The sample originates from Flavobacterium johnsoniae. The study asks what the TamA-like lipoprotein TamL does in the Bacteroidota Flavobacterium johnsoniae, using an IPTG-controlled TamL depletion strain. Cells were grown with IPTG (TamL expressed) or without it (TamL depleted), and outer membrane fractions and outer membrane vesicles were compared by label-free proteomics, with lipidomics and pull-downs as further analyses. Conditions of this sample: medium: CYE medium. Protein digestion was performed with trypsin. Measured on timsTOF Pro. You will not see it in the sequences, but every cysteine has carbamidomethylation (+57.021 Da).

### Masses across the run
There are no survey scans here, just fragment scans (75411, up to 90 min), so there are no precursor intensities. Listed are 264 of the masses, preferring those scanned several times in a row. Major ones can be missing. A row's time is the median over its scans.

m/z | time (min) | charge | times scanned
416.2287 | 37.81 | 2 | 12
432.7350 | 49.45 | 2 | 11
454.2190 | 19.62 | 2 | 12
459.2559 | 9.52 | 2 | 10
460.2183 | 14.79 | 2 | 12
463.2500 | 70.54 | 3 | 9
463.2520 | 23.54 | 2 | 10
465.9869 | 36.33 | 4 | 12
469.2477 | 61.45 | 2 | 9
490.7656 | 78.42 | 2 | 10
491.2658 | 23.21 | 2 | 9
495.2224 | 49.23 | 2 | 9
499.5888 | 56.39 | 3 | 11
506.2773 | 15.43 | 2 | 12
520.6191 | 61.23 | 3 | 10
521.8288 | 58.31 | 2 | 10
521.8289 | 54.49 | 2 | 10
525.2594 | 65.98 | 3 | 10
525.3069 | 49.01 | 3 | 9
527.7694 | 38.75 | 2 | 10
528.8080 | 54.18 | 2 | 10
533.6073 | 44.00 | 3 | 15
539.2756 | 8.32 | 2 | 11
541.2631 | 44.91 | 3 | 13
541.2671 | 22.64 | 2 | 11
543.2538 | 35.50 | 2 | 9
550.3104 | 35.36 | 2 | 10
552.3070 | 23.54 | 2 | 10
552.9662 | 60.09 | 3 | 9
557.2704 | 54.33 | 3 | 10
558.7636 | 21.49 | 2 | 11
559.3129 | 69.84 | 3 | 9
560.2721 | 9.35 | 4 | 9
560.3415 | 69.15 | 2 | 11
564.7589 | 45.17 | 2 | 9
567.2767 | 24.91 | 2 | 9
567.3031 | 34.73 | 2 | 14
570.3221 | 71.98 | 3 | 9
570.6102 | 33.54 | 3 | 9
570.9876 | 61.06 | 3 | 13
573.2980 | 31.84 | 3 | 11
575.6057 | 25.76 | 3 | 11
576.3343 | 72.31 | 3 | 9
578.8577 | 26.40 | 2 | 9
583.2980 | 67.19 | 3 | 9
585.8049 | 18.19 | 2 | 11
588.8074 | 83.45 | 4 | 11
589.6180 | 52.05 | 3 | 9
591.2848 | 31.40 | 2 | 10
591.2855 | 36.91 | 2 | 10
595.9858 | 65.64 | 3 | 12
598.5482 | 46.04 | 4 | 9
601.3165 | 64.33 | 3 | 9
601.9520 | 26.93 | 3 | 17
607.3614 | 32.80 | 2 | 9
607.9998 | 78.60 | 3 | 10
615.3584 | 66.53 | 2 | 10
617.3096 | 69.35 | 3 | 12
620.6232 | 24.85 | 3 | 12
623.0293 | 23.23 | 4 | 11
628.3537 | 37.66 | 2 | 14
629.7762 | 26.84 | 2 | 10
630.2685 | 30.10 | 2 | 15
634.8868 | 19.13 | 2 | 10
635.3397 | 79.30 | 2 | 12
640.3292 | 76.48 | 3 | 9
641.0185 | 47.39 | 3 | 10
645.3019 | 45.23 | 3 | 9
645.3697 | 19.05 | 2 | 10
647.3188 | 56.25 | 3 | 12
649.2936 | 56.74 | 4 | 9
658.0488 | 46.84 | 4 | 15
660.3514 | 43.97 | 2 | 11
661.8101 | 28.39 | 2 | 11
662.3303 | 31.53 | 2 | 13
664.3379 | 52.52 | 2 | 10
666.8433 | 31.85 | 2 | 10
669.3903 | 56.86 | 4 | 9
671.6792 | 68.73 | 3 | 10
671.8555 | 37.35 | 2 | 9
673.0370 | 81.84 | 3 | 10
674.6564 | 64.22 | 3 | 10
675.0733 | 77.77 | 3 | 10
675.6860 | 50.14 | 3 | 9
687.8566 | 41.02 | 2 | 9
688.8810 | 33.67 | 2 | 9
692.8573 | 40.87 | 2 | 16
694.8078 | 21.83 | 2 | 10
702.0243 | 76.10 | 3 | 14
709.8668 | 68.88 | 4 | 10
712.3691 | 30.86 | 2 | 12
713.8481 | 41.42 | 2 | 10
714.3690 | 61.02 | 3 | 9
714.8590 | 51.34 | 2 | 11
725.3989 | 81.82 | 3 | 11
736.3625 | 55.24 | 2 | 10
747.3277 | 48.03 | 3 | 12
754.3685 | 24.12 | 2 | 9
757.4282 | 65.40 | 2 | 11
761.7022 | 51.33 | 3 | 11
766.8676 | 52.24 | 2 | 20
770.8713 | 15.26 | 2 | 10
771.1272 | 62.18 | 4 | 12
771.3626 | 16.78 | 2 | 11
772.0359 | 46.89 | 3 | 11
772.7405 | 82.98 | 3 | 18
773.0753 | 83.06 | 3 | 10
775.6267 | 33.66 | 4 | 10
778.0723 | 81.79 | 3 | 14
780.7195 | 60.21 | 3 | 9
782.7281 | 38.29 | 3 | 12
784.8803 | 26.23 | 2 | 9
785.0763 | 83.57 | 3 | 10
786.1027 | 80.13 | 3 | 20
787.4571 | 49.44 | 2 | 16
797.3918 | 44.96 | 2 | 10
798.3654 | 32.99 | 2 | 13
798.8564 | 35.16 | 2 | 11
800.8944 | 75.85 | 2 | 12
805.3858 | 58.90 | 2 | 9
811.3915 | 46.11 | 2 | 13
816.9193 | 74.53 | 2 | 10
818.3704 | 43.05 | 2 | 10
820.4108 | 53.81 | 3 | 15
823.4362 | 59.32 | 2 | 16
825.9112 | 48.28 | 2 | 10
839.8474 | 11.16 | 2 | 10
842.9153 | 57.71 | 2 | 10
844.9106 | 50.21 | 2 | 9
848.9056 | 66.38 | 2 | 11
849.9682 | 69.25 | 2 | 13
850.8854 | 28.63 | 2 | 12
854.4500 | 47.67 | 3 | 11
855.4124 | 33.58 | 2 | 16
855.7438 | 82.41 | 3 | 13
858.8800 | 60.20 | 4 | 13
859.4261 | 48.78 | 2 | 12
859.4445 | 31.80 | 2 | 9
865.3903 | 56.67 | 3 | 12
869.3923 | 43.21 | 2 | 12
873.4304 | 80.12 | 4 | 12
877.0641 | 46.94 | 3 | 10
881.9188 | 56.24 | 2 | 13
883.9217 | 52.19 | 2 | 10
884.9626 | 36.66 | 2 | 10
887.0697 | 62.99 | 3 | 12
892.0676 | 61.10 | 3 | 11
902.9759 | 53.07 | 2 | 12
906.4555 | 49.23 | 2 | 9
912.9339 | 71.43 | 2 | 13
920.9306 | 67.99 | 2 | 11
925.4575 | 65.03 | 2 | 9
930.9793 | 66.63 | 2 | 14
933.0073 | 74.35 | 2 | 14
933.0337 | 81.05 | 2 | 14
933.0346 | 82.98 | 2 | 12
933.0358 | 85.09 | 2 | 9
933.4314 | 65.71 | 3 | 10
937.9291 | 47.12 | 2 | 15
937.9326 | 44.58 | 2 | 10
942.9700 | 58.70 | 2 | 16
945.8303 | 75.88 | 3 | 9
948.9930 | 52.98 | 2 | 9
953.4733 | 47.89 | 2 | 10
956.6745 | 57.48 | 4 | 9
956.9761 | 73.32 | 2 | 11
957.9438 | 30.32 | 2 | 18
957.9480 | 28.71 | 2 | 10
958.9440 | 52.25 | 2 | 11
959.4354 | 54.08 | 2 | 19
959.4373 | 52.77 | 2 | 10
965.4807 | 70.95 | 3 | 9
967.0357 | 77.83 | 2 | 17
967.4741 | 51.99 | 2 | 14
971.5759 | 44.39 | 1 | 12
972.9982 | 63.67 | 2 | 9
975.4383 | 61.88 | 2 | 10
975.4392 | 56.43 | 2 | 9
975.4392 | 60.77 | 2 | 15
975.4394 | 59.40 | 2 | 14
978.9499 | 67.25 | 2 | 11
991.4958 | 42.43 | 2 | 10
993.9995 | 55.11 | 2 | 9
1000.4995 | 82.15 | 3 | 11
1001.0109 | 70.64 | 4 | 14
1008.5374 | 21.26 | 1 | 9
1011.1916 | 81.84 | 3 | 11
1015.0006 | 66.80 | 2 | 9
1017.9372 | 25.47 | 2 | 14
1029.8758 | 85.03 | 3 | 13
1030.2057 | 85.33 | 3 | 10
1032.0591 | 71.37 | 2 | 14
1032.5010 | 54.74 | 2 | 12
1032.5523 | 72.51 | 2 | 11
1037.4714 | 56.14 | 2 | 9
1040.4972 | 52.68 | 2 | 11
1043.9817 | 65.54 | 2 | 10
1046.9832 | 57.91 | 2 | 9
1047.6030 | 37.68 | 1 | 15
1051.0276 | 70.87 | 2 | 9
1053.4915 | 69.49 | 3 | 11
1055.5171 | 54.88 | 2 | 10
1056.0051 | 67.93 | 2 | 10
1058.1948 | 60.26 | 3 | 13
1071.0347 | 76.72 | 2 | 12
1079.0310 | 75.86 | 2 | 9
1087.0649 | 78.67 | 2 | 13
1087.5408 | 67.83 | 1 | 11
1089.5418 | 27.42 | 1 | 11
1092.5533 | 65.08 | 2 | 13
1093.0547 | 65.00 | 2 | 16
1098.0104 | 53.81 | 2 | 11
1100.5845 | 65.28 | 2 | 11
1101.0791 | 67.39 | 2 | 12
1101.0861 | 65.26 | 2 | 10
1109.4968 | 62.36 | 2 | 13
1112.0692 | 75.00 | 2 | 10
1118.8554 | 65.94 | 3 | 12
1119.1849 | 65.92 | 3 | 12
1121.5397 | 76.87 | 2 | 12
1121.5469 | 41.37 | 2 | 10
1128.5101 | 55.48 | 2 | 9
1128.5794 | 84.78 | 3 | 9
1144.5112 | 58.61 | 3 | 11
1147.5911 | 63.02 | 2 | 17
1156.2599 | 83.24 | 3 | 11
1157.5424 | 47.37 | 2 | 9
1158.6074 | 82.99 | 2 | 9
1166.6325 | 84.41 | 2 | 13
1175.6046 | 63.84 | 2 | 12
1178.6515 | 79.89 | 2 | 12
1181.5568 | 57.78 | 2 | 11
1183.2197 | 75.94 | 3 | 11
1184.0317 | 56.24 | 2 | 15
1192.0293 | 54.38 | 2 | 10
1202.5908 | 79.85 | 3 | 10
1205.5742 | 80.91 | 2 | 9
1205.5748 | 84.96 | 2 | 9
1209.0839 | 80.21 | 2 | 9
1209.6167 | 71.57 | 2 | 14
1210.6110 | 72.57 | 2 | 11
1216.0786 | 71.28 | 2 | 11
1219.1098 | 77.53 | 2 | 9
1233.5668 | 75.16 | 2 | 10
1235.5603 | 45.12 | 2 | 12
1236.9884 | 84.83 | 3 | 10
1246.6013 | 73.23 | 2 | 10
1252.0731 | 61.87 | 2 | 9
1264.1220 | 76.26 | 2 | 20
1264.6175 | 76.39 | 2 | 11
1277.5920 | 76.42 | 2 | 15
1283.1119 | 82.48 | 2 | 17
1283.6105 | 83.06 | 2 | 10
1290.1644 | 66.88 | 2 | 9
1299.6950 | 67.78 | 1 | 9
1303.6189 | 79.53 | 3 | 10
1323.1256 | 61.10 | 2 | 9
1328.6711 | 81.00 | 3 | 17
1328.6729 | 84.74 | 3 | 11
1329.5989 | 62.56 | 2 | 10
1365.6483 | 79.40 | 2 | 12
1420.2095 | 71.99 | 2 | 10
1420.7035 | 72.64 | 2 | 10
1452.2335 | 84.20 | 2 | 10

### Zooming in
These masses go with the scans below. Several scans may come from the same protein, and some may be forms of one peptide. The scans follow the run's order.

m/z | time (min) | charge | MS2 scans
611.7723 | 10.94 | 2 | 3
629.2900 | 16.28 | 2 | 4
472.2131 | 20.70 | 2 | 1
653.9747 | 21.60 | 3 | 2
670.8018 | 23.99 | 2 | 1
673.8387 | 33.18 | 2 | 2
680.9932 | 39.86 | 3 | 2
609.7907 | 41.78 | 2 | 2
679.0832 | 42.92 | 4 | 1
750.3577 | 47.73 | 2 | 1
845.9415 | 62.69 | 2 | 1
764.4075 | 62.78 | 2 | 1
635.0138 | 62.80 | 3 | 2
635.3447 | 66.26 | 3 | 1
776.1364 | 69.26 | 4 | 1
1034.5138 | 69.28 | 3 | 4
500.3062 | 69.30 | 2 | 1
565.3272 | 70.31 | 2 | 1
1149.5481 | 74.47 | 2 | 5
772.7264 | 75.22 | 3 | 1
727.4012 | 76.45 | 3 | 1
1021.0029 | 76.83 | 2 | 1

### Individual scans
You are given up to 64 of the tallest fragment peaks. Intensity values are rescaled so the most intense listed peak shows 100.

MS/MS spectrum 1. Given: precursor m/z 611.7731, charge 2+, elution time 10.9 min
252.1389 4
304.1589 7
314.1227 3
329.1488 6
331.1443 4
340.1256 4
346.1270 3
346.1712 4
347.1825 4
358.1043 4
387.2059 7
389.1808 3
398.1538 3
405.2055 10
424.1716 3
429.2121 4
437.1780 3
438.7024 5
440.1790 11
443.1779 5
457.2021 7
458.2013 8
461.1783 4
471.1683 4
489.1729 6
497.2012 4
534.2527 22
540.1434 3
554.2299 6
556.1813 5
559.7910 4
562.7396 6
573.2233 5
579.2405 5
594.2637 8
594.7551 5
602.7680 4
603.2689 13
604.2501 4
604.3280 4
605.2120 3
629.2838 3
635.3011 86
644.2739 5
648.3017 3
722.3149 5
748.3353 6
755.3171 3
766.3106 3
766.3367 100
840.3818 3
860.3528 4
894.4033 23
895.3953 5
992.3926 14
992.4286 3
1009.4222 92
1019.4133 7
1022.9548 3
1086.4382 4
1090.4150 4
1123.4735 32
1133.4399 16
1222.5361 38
Call: VNDQMTETER
Posterior probability: 99%
Could also be: -
From: Dipeptidyl-peptidase (Fjoh_0416, A5FMW8)
Peak labels:
- y6, 766.3367
- y8, 1009.4222
- y5, 635.3011
- p, 1222.5361
- y9, 1123.4735
- y7, 894.4033
- y4, 534.2527
- y8-17, 992.3926
- p-17^2, 603.2689
- b4-17, 440.1790
- y3, 405.2055
- y2, 304.1589
- b4, 457.2021
- y3-18, 387.2059
- NDQM internal, 489.1729
- b3, 329.1488
- y6-18, 748.3353
- y7-18^2, 438.7024
- p-18^2, 602.7680
- a4, 429.2121

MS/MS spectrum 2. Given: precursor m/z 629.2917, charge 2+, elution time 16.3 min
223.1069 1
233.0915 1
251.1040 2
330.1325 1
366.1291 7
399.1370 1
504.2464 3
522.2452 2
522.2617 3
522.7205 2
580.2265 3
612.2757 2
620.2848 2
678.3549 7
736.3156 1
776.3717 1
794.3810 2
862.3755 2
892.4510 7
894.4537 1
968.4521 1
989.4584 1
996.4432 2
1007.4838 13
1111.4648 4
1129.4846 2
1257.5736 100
Call: SYDVDRPYDK
Posterior probability: 99%
Could also be: -
From: RemB (remB, A5FJC9)
Peak labels:
- p, 1257.5736
- y8, 1007.4838
- b3, 366.1291
- y7, 892.4510
- y5, 678.3549
- b9, 1111.4648
- b5, 580.2265
- y8^2, 504.2464
- y4, 522.2617
- p-18^2, 620.2848
- b2, 251.1040
- b8, 996.4432
- DVD internal, 330.1325
- a2, 223.1069
- b6, 736.3156
- a8, 968.4521
- y6-17, 776.3717
- y8-18, 989.4584
- b2-18, 233.0915

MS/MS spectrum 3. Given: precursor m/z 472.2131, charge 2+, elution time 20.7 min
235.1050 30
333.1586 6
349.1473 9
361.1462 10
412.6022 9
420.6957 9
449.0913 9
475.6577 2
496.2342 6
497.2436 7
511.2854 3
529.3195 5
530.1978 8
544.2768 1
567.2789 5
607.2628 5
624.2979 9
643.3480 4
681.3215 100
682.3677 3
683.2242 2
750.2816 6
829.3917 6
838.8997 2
Call: DFGQYADK
Posterior probability: 90%
Could also be: -
From: Dipeptidyl-peptidase (Fjoh_0416, A5FMW8)
Peak labels:
- y6, 681.3215
- a2, 235.1050
- y5, 624.2979
- y4, 496.2342
- FGQ internal, 333.1586
- y5-17, 607.2628

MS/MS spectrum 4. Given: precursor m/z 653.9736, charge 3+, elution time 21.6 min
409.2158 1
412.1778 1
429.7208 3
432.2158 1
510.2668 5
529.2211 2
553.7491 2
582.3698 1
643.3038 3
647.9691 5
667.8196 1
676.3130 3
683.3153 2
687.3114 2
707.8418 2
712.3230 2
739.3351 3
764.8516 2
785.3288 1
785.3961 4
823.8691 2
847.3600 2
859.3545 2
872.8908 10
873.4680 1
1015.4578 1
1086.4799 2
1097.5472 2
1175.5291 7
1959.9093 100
Call: SKTDDQAKADDGFATAYR
Posterior probability: 90%
Could also be: -
From: Dipeptidyl-peptidase (Fjoh_0416, A5FMW8)
Peak labels:
- p, 1959.9093
- y16^2, 872.8908
- b11, 1175.5291
- p-18^3, 647.9691
- y4, 510.2668
- y7, 785.3961
- y12^2, 643.3038
- y10, 1086.4799
- y14^2, 764.8516
- b5-18, 529.2211
- y9, 1015.4578
- b4, 432.2158
- y3, 409.2158

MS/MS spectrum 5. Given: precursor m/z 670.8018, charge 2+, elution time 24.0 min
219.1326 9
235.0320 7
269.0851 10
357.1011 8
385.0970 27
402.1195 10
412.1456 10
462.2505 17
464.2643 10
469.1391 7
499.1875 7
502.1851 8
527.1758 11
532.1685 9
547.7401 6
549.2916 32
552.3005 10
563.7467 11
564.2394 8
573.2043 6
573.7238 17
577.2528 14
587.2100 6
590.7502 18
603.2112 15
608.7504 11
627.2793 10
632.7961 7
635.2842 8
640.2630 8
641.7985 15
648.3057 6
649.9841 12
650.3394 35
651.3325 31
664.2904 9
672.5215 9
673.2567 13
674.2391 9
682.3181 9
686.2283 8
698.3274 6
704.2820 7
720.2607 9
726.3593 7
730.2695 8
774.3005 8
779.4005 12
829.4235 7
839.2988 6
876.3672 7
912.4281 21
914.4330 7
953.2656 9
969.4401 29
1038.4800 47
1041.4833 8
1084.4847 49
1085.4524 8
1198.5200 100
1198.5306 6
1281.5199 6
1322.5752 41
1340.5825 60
Call: AANN(+0.98)GDFTSDVTK
Posterior probability: 90%
Could also be: AAN(+0.98)NGDFTSDVTK [10%]
The site of the modification is ambiguous.
From: Dipeptidyl-peptidase (Fjoh_0416, A5FMW8)
Peak labels (top candidate):
- y11, 1198.5200
- y10, 1084.4847
- y6, 650.3394
- y5, 549.2916
- y9, 969.4401
- y8, 912.4281
- y11-18^2, 590.7502
- y4, 462.2505
- b7-18, 673.2567
- y7-18, 779.4005
- b6-17, 527.1758
- b5-17, 412.1456
- b7-17, 674.2391
- y12^2, 635.2842
- b8-18, 774.3005

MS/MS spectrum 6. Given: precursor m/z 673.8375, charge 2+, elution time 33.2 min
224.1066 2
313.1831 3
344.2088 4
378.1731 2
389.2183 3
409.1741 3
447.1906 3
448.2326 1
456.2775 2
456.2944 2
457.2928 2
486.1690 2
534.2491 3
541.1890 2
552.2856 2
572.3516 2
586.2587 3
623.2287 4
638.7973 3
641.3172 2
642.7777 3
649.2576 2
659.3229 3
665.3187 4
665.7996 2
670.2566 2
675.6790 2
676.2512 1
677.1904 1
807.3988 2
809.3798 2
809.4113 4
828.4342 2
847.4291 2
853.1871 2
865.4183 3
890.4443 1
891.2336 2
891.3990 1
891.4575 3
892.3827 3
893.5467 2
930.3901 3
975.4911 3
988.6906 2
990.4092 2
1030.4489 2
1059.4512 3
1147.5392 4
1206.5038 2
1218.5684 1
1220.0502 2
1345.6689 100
Call: KAGDQEFDLPAR
Posterior probability: 80%
Could also be: none of these [20%]
From: Dipeptidyl-peptidase (Fjoh_0416, A5FMW8), if the peptide is right
Peak labels:
- y10, 1147.5392
- p-17^2, 665.3187
- y8, 975.4911
- y7, 847.4291
- y4, 456.2944
- y11, 1218.5684
- b8, 891.3990

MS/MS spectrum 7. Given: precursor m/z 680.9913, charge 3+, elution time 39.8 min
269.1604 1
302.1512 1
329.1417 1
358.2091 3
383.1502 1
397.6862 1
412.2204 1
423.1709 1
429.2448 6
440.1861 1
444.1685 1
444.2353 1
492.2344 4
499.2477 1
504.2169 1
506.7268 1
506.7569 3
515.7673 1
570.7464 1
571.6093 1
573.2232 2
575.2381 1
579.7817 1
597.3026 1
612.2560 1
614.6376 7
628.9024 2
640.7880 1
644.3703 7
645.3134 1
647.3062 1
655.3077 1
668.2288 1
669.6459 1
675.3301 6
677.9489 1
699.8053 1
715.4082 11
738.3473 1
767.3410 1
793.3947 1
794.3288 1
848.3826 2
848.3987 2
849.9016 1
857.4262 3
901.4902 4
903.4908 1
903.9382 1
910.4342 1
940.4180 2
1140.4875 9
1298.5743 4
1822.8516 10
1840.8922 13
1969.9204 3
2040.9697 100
Call: AEQEDKFYEWASKPANK
Posterior probability: 99%
Could also be: -
From: Dipeptidyl-peptidase (Fjoh_0416, A5FMW8)
Peak labels:
- p, 2040.9697
- y15, 1840.8922
- y7, 715.4082
- y15-18, 1822.8516
- b9, 1140.4875
- y6, 644.3703
- y4, 429.2448
- p-17^3, 675.3301
- y8, 901.4902
- y16, 1969.9204
- y9-18^2, 506.7569
- y7^2, 358.2091
- y14-17^2, 848.3987
- b7, 848.3826
- b5, 573.2232
- y4-17, 412.2204
- b9^2, 570.7464
- y9^2, 515.7673
- y10^2, 597.3026
- b3, 329.1417
- b4-18, 440.1861

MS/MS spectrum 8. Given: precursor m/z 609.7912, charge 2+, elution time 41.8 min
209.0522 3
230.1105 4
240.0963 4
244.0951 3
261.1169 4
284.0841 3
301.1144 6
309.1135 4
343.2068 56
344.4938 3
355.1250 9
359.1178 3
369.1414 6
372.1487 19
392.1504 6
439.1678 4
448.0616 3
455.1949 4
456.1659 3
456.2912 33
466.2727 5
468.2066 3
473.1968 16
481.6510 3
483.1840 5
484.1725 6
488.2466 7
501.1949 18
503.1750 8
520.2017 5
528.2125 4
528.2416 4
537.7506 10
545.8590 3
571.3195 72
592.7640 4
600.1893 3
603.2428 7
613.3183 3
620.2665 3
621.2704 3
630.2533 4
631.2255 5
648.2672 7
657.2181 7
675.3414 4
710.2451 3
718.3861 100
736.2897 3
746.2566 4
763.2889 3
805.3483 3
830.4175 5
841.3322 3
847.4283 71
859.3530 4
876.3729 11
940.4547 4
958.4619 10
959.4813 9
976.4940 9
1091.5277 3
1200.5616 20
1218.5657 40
Call: AGDQEFDLPAR
Posterior probability: 99%
Could also be: -
From: Dipeptidyl-peptidase (Fjoh_0416, A5FMW8)
Peak labels:
- y6, 718.3861
- y5, 571.3195
- y7, 847.4283
- y3, 343.2068
- p, 1218.5657
- y4, 456.2912
- b4, 372.1487
- b5, 501.1949
- a5, 473.1968
- b8, 876.3729
- y8-17, 958.4619
- b4-17, 355.1250
- y8^2, 488.2466
- b6, 648.2672
- b5-17, 484.1725
- GDQ internal, 301.1144
- b5-18, 483.1840
- DQEF internal, 520.2017
- b7-17, 746.2566
- b8-17, 859.3530
- b6-18, 630.2533
- b3, 244.0951
- a6, 620.2665
- b7, 763.2889

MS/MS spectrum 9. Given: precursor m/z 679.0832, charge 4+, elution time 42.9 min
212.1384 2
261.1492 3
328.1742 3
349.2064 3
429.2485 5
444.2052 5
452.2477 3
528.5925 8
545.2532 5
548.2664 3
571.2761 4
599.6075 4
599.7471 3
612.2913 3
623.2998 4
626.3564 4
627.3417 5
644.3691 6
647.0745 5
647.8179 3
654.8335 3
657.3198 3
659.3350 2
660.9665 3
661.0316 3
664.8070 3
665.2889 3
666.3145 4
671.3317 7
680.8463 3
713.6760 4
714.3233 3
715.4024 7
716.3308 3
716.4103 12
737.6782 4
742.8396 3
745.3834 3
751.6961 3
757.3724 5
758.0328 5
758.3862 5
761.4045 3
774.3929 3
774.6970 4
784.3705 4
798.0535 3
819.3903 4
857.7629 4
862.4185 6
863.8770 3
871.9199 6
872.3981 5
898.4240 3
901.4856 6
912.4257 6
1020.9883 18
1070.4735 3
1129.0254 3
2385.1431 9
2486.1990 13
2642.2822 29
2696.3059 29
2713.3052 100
Relative to scan 7, the neutral mass is about 672.35 Da heavier. Shared peaks include that scan's y4, y6, y7 and y8. Moved by the same mass: scan 7's y16 to 2642.2822 (y23 here).
Call: AGTVDTKAEQEDKFYEWASKPANK
Posterior probability: 99%
Could also be: -
From: Dipeptidyl-peptidase (Fjoh_0416, A5FMW8)
Peak labels:
- p, 2713.3052
- y23, 2642.2822
- y17^2, 1020.9883
- y20, 2385.1431
- y13^3, 528.5925
- y7, 715.4024
- y8, 901.4856
- y15-17^2, 912.4257
- y22^3, 862.4185
- y6, 644.3691
- y4, 429.2485
- b5, 444.2052
- y6-17, 627.3417
- b6, 545.2532
- y19^3, 757.3724
- y6-18, 626.3564
- b7-18^2, 328.1742
- y16^3, 657.3198
- y7-18^2, 349.2064
- b19-17^2, 1070.4735

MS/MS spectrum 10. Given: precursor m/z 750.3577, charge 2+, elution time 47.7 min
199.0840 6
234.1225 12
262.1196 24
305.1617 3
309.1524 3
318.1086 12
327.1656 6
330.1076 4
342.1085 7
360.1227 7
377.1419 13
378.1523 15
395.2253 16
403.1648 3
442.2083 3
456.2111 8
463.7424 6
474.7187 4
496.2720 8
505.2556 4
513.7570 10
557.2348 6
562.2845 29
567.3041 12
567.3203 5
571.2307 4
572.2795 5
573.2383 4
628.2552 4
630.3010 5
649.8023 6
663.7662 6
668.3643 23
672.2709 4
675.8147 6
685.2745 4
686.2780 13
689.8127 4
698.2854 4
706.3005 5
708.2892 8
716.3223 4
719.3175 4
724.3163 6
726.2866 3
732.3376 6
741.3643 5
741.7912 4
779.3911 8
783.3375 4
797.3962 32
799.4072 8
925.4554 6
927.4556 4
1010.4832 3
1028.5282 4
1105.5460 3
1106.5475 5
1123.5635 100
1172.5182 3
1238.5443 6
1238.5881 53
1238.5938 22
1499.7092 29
Call: NFDPTQETATTFK
Posterior probability: 99%
Could also be: -
From: RemB (remB, A5FJC9)
Peak labels:
- y10, 1123.5635
- y11, 1238.5881
- y7, 797.3962
- y10^2, 562.2845
- b2, 262.1196
- y6, 668.3643
- y3, 395.2253
- b6-17, 686.2780
- b3, 377.1419
- a2, 234.1225
- y9^2, 513.7570
- y7-18, 779.3911
- PTQE internal, 456.2111
- y4, 496.2720
- b3-17, 360.1227
- PTQ internal, 327.1656
- b5-18, 557.2348
- y8, 925.4554
- y5, 567.3203
- y10-17, 1106.5475
- PTQ-18 internal, 309.1524
- y10-18, 1105.5460

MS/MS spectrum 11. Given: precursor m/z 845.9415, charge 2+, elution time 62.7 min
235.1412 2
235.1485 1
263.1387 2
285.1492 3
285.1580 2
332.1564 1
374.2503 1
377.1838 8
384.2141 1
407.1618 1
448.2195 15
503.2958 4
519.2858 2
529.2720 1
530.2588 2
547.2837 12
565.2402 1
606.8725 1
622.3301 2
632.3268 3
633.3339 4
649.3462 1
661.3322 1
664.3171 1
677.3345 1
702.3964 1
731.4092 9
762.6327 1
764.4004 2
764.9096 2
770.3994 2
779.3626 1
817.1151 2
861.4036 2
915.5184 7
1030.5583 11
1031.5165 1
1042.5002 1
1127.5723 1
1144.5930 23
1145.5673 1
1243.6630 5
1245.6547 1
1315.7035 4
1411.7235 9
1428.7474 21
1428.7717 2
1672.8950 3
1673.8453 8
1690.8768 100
Call: YVNAVNDALVEEAKR
Posterior probability: 99%
Could also be: -
From: RemB (remB, A5FJC9)
Peak labels:
- p, 1690.8768
- y10, 1144.5930
- y13, 1428.7474
- b4, 448.2195
- b5, 547.2837
- y9, 1030.5583
- y6, 731.4092
- y13-17, 1411.7235
- b3, 377.1838
- y8, 915.5184
- y11, 1243.6630
- y4, 503.2958
- a6, 633.3339
- y5, 632.3268
- y11^2, 622.3301
- VNA internal, 285.1580
- b5-17, 530.2588
- a2, 235.1412
- b2, 263.1387
- y14^2, 764.4004
- y10-17, 1127.5723
- b10-17, 1042.5002
- y3, 374.2503
- y12-17^2, 649.3462
- b6, 661.3322
- b5-18, 529.2720

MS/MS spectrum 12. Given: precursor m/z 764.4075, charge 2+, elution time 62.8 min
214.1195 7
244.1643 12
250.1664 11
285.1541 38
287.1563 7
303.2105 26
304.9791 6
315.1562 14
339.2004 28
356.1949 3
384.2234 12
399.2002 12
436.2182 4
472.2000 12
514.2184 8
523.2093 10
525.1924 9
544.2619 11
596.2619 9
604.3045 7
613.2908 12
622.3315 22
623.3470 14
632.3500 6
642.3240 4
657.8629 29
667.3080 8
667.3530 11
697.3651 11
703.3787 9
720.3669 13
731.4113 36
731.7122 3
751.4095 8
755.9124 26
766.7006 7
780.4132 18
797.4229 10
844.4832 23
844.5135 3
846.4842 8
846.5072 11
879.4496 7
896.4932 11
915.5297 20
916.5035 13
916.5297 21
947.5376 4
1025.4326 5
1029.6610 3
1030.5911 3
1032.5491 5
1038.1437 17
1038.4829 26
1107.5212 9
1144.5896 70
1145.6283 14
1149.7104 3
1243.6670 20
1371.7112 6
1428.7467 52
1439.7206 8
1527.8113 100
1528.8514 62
Against scan 11, the neutral mass is about 163.07 Da lighter. Recurring here: scan 11's y6, y8, y10, y11, y11^2 and y13. Shifted by that mass: that scan's b3 to 214.1195 (b2 here), b4 to 285.1541 (b3 here), b5 to 384.2234 (b4 here).
Call: VNAVNDALVEEAKR
Posterior probability: 99%
Could also be: -
From: RemB (remB, A5FJC9)
Peak labels:
- p, 1527.8113
- y10, 1144.5896
- y13, 1428.7467
- b3, 285.1541
- y6, 731.4113
- y12^2, 657.8629
- y2, 303.2105
- y7, 844.4832
- y11^2, 622.3315
- y8 iso1, 916.5297
- y8, 915.5297
- y11, 1243.6670
- b4, 384.2234
- b6, 613.2908
- NAVN internal, 399.2002
- b9, 896.4932
- b8, 797.4229
- b6-17, 596.2619
- b7-17, 667.3080
- b2, 214.1195
- b9-17, 879.4496

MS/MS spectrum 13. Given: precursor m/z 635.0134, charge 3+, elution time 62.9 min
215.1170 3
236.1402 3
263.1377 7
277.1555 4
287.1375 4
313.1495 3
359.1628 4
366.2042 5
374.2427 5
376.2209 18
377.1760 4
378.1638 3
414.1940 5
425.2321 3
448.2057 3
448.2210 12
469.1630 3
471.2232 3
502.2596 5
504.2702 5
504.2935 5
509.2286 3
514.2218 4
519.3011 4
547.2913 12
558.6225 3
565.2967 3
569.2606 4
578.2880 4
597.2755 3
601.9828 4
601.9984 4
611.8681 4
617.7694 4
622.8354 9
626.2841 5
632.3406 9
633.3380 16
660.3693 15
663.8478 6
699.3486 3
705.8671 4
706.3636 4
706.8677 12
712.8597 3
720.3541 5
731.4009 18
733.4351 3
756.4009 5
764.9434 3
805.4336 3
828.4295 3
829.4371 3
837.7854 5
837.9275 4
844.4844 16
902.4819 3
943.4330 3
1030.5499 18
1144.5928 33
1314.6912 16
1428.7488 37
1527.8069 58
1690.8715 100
Compared with scan 11, this peptide measures about 212.15 Da heavier. Shared peaks include scan 11's y5, y6, y9, y10 and y13. Shifted by that mass: scan 11's b4 to 660.3693 (b6 here).
Call: VIYVNAVNDALVEEAKR
Posterior probability: 99%
Could also be: -
From: RemB (remB, A5FJC9)
Peak labels:
- y15, 1690.8715
- y14, 1527.8069
- y13, 1428.7488
- y10, 1144.5928
- y6, 731.4009
- b3, 376.2209
- y9, 1030.5499
- y7, 844.4844
- y12, 1314.6912
- b6, 660.3693
- YVNA internal, 448.2210
- y5, 632.3406
- YV internal, 263.1377
- y6^2, 366.2042
- NDAL internal, 414.1940
- y13-17^2, 706.3636
- y13-18^2, 705.8671
- IY internal, 277.1555
- y16^2, 902.4819

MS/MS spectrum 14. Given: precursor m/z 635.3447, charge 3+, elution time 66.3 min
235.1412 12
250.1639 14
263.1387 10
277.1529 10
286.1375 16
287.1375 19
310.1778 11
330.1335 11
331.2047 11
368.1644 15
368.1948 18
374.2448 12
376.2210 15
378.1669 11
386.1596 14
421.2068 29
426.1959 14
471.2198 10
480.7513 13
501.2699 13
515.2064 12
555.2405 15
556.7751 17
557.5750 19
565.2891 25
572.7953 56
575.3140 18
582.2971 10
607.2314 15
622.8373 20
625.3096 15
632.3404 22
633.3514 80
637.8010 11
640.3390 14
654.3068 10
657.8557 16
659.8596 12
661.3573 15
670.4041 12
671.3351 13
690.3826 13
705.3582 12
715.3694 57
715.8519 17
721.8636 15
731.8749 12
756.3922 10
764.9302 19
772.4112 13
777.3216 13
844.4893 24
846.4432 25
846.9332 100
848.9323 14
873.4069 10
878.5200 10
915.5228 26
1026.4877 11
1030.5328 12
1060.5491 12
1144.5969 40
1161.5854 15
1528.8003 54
Relative to scan 13, this peptide measures about 0.99 Da heavier. Shared peaks include scan 13's b3, y5, y7, y9 and y10. Shifted by that mass: that scan's b6 to 661.3573, y14 to 1528.8003.
Call: VIYVN(+0.98)AVNDALVEEAKR
Posterior probability: 99%
Could also be: -
From: RemB (remB, A5FJC9)
Peak labels:
- y13^2, 715.3694
- y10^2, 572.7953
- y14, 1528.8003
- y10, 1144.5969
- y8, 915.5228
- y15^2, 846.4432
- y7, 844.4893
- y5, 632.3404
- VN(+0.98)A internal, 286.1375
- y12^2, 657.8557
- b6, 661.3573
- b3, 376.2210
- y3, 374.2448
- b10, 1060.5491
- y9, 1030.5328
- YVN(+0.98) internal, 378.1669
- y14-17^2, 756.3922

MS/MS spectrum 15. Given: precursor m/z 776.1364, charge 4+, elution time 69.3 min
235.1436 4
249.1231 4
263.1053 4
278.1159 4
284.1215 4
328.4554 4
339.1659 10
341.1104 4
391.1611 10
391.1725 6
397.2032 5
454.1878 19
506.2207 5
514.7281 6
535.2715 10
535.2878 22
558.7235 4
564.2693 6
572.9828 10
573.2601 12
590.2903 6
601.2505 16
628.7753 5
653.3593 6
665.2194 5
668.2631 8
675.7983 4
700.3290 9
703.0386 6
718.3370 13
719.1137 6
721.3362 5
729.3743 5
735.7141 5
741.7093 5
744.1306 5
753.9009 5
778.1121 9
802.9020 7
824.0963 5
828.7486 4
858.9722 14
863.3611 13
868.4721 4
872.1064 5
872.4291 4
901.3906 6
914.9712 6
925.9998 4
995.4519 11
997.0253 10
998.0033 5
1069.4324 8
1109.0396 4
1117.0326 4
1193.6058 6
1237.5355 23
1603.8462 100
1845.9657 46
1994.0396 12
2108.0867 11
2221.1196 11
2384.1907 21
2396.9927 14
Call: EVQDFVYNNFEIPADLKQNNYKGEVK
Posterior probability: 90%
Could also be: -
From: RemB (remB, A5FJC9)
Peak labels:
- y14, 1603.8462
- y16, 1845.9657
- y14^3, 535.2878
- y20, 2384.1907
- b4-18, 454.1878
- y15^2, 858.9722
- b6, 718.3370
- y19, 2221.1196
- b8, 995.4519
- b3-18, 339.1659
- QDF internal, 391.1611
- y17^2, 997.0253
- y15^3, 572.9828
- b6-18, 700.3290
- y16-17^2, 914.9712
- PADLKQ internal, 653.3593
- y24^4, 719.1137
- y18^3, 703.0386
- y13^2, 753.9009
- DF internal, 263.1053
- YN internal, 278.1159

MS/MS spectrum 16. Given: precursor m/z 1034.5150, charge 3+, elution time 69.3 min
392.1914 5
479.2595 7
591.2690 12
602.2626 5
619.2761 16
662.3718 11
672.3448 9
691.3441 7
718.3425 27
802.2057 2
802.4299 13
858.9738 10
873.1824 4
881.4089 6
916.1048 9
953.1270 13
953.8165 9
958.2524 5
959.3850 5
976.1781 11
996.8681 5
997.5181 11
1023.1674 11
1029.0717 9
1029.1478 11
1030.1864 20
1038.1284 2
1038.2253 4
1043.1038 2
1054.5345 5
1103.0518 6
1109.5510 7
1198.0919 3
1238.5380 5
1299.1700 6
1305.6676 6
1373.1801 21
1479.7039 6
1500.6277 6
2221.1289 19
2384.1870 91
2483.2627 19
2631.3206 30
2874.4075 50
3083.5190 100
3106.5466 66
Same neutral mass as scan 15, at another charge and at about the same time. Shared peaks include scan 15's b6, y15^2, y19 and y20.
Call: EVQDFVYNNFEIPADLKQNNYKGEVK
Posterior probability: 60%
Could also be: none of these [40%]
From: RemB (remB, A5FJC9), if the peptide is right
Peak labels:
- y20, 2384.1870
- b6, 718.3425
- y23^2, 1373.1801
- y19, 2221.1289
- y21, 2483.2627
- b5, 619.2761
- y14^2, 802.4299
- y15^2, 858.9738
- b7, 881.4089
- b10-18, 1238.5380

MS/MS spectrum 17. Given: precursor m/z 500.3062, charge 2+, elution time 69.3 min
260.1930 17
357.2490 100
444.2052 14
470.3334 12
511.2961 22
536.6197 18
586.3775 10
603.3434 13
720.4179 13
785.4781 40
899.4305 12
Call: TISIDIPLK
Posterior probability: 99%
Could also be: -
From: RemB (remB, A5FJC9)
Peak labels:
- y3, 357.2490
- y7, 785.4781
- y2, 260.1930
- y4, 470.3334

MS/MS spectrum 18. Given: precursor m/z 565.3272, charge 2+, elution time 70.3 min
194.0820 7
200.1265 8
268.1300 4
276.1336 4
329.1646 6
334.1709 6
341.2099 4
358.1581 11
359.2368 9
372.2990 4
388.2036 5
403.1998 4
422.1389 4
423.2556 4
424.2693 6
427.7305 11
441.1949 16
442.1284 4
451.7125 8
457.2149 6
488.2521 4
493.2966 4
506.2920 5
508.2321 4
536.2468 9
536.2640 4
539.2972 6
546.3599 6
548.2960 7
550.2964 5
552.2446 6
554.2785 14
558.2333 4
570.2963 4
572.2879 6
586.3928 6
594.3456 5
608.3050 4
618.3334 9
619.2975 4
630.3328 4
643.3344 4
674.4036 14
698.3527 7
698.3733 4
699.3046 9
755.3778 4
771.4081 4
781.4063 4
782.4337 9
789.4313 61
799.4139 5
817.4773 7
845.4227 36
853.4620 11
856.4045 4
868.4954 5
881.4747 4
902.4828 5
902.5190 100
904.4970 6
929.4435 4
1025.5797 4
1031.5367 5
Call: NIIDELTIAK
Posterior probability: 99%
Could also be: -
From: Dipeptidyl-peptidase (Fjoh_0416, A5FMW8)
Peak labels:
- y8, 902.5190
- y7, 789.4313
- y6, 674.4036
- IDE internal, 358.1581
- b7, 799.4139
- b6, 698.3733
- b7-18, 781.4063

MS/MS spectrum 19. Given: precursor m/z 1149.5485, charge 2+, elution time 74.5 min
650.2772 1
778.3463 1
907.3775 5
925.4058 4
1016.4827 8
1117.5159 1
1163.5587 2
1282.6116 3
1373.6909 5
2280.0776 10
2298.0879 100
Call: QGFTSEQFPIFPGCENLQAK
Posterior probability: 90%
Could also be: -
From: RemB (remB, A5FJC9)
Peak labels:
- p, 2298.0879
- y9, 1016.4827
- y12, 1373.6909
- b8, 925.4058
- b11, 1282.6116
- y10, 1163.5587
- b6, 650.2772

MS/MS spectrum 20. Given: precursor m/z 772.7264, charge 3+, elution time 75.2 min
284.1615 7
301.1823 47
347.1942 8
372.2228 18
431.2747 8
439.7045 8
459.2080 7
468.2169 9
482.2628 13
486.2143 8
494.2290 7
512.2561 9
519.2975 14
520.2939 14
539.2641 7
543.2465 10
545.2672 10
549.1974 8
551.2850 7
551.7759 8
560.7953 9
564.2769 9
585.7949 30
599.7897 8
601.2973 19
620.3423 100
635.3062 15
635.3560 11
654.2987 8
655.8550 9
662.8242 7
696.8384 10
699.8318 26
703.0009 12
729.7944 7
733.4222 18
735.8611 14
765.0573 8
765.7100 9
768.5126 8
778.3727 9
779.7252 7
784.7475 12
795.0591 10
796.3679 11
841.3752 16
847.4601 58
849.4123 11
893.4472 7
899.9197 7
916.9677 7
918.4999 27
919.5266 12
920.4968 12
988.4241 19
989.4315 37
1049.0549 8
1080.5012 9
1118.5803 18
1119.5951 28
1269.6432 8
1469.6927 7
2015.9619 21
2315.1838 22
Call: FKTDAYDFPLAEANITFAPGK
Posterior probability: 99%
Could also be: -
From: RemB (remB, A5FJC9)
Peak labels:
- y6, 620.3423
- y8, 847.4601
- y3, 301.1823
- y9, 918.4999
- b12^2, 699.8318
- b18, 2015.9619
- b8, 988.4241
- y11, 1118.5803
- y4, 372.2228
- y7, 733.4222
- b7, 841.3752
- b11^2, 635.3062
- y5, 519.2975
- b9^2, 543.2465
- b5-18, 545.2672
- y13-18^2, 655.8550
- b8-17^2, 486.2143
- b10^2, 599.7897
- y3-17, 284.1615
- b13, 1469.6927
- y11-17^2, 551.2850

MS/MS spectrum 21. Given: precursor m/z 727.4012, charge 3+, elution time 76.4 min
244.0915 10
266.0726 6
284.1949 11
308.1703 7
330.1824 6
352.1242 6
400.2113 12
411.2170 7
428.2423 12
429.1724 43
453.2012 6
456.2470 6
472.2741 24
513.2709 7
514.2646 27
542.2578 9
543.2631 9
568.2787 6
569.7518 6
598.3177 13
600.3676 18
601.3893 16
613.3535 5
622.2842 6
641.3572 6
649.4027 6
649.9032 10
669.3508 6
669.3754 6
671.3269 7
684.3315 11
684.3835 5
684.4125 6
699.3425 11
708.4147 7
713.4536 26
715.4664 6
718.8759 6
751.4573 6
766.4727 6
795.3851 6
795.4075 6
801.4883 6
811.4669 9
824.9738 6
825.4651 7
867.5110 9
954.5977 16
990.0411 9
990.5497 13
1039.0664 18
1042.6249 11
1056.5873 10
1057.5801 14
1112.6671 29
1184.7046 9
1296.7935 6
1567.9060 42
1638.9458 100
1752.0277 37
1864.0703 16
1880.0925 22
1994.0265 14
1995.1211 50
Call: NADQIAAEALAASQILKPVEK
Posterior probability: 99%
Could also be: -
From: RemB (remB, A5FJC9)
Peak labels:
- y16, 1638.9458
- y19, 1995.1211
- b4, 429.1724
- y15, 1567.9060
- y17, 1752.0277
- y10, 1112.6671
- a5, 514.2646
- y6, 713.4536
- y4, 472.2741
- y18, 1880.0925
- y5, 600.3676
- y8, 954.5977
- b7, 684.3315
- DQ internal, 244.0915
- y17-18^2, 867.5110
- y16-17^2, 811.4669
- b5, 542.2578
- y12, 1296.7935
- y13^2, 684.4125

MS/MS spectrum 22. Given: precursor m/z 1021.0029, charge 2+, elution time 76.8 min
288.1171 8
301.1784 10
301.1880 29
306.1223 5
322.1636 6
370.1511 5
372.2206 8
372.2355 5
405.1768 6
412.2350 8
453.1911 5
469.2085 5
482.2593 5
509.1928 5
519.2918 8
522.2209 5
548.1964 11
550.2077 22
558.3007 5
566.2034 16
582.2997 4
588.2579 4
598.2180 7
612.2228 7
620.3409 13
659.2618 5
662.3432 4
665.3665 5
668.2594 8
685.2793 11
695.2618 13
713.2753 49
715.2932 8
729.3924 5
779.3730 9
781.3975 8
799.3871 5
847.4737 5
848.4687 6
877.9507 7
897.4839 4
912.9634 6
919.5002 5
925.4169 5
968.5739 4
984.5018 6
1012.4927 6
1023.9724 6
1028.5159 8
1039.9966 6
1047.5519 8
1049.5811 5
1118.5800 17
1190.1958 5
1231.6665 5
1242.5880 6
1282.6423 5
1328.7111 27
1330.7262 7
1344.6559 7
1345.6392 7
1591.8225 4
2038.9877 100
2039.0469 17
Against scan 20, the neutral mass is about 275.17 Da lighter. Shared peaks include scan 20's y3, y4, y5, y6, y8 and y11. Moved by the same mass: that scan's b7 to 566.2034 (b5 here).
Call: TDAYDFPLAEANITFAPGK
Posterior probability: 99%
Could also be: -
From: RemB (remB, A5FJC9)
Peak labels:
- b6, 713.2753
- y3, 301.1880
- y13, 1328.7111
- y11, 1118.5800
- b5, 566.2034
- b6-18, 695.2618
- y6, 620.3409
- a6, 685.2793
- b5-18, 548.1964
- b3, 288.1171
- y4, 372.2206
- y10, 1047.5519
- y5, 519.2918
- p-17^2, 1012.4927
- y17^2, 912.9634
- y8, 847.4737
- PLAEA internal, 482.2593
- y14-18^2, 729.3924
- y12, 1231.6665

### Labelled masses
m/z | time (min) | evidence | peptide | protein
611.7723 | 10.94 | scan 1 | VNDQMTETER | Dipeptidyl-peptidase (A5FMW8)
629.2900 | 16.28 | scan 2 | SYDVDRPYDK | remB
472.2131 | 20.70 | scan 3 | DFGQYADK | Dipeptidyl-peptidase (A5FMW8)
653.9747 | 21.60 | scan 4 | SKTDDQAKADDGFATAYR | Dipeptidyl-peptidase (A5FMW8)
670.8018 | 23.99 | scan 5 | AANN(+0.98)GDFTSDVTK (site uncertain) | Dipeptidyl-peptidase (A5FMW8)
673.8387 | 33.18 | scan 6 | KAGDQEFDLPAR (uncertain) | Dipeptidyl-peptidase (A5FMW8), if the peptide is right
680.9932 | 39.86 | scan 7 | AEQEDKFYEWASKPANK | Dipeptidyl-peptidase (A5FMW8)
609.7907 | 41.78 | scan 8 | AGDQEFDLPAR | Dipeptidyl-peptidase (A5FMW8)
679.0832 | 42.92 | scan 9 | AGTVDTKAEQEDKFYEWASKPANK | Dipeptidyl-peptidase (A5FMW8)
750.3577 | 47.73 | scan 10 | NFDPTQETATTFK | remB
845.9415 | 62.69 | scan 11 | YVNAVNDALVEEAKR | remB
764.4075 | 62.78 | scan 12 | VNAVNDALVEEAKR | remB
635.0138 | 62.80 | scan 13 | VIYVNAVNDALVEEAKR | remB
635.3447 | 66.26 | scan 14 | VIYVN(+0.98)AVNDALVEEAKR | remB
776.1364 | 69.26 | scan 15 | EVQDFVYNNFEIPADLKQNNYKGEVK | remB
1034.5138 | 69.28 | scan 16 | EVQDFVYNNFEIPADLKQNNYKGEVK (uncertain) | remB, if the peptide is right
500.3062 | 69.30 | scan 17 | TISIDIPLK | remB
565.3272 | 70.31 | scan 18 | NIIDELTIAK | Dipeptidyl-peptidase (A5FMW8)
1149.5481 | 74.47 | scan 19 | QGFTSEQFPIFPGCENLQAK | remB
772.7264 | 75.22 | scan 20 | FKTDAYDFPLAEANITFAPGK | remB
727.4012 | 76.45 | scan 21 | NADQIAAEALAASQILKPVEK | remB
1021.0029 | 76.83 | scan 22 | TDAYDFPLAEANITFAPGK | remB

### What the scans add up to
- Scans 1, 3, 4, 5, 7, 8, 9 and 18: 8 peptides of Dipeptidyl-peptidase (Fjoh_0416, A5FMW8). These scans cover residues 138-147, 341-364, 474-486, 529-546, 604-614, 623-630 and 705-714 of its 714 residues. Scan 6 may belong here too.
- Scans 2, 10, 11, 12, 13, 14, 15, 17, 19, 20, 21 and 22: 11 peptides of RemB (remB, A5FJC9). These scans cover residues 24-43, 52-77, 90-106, 129-158, 336-356, 621-630 and 669-681 of its 702 residues. Scan 16 may belong here too.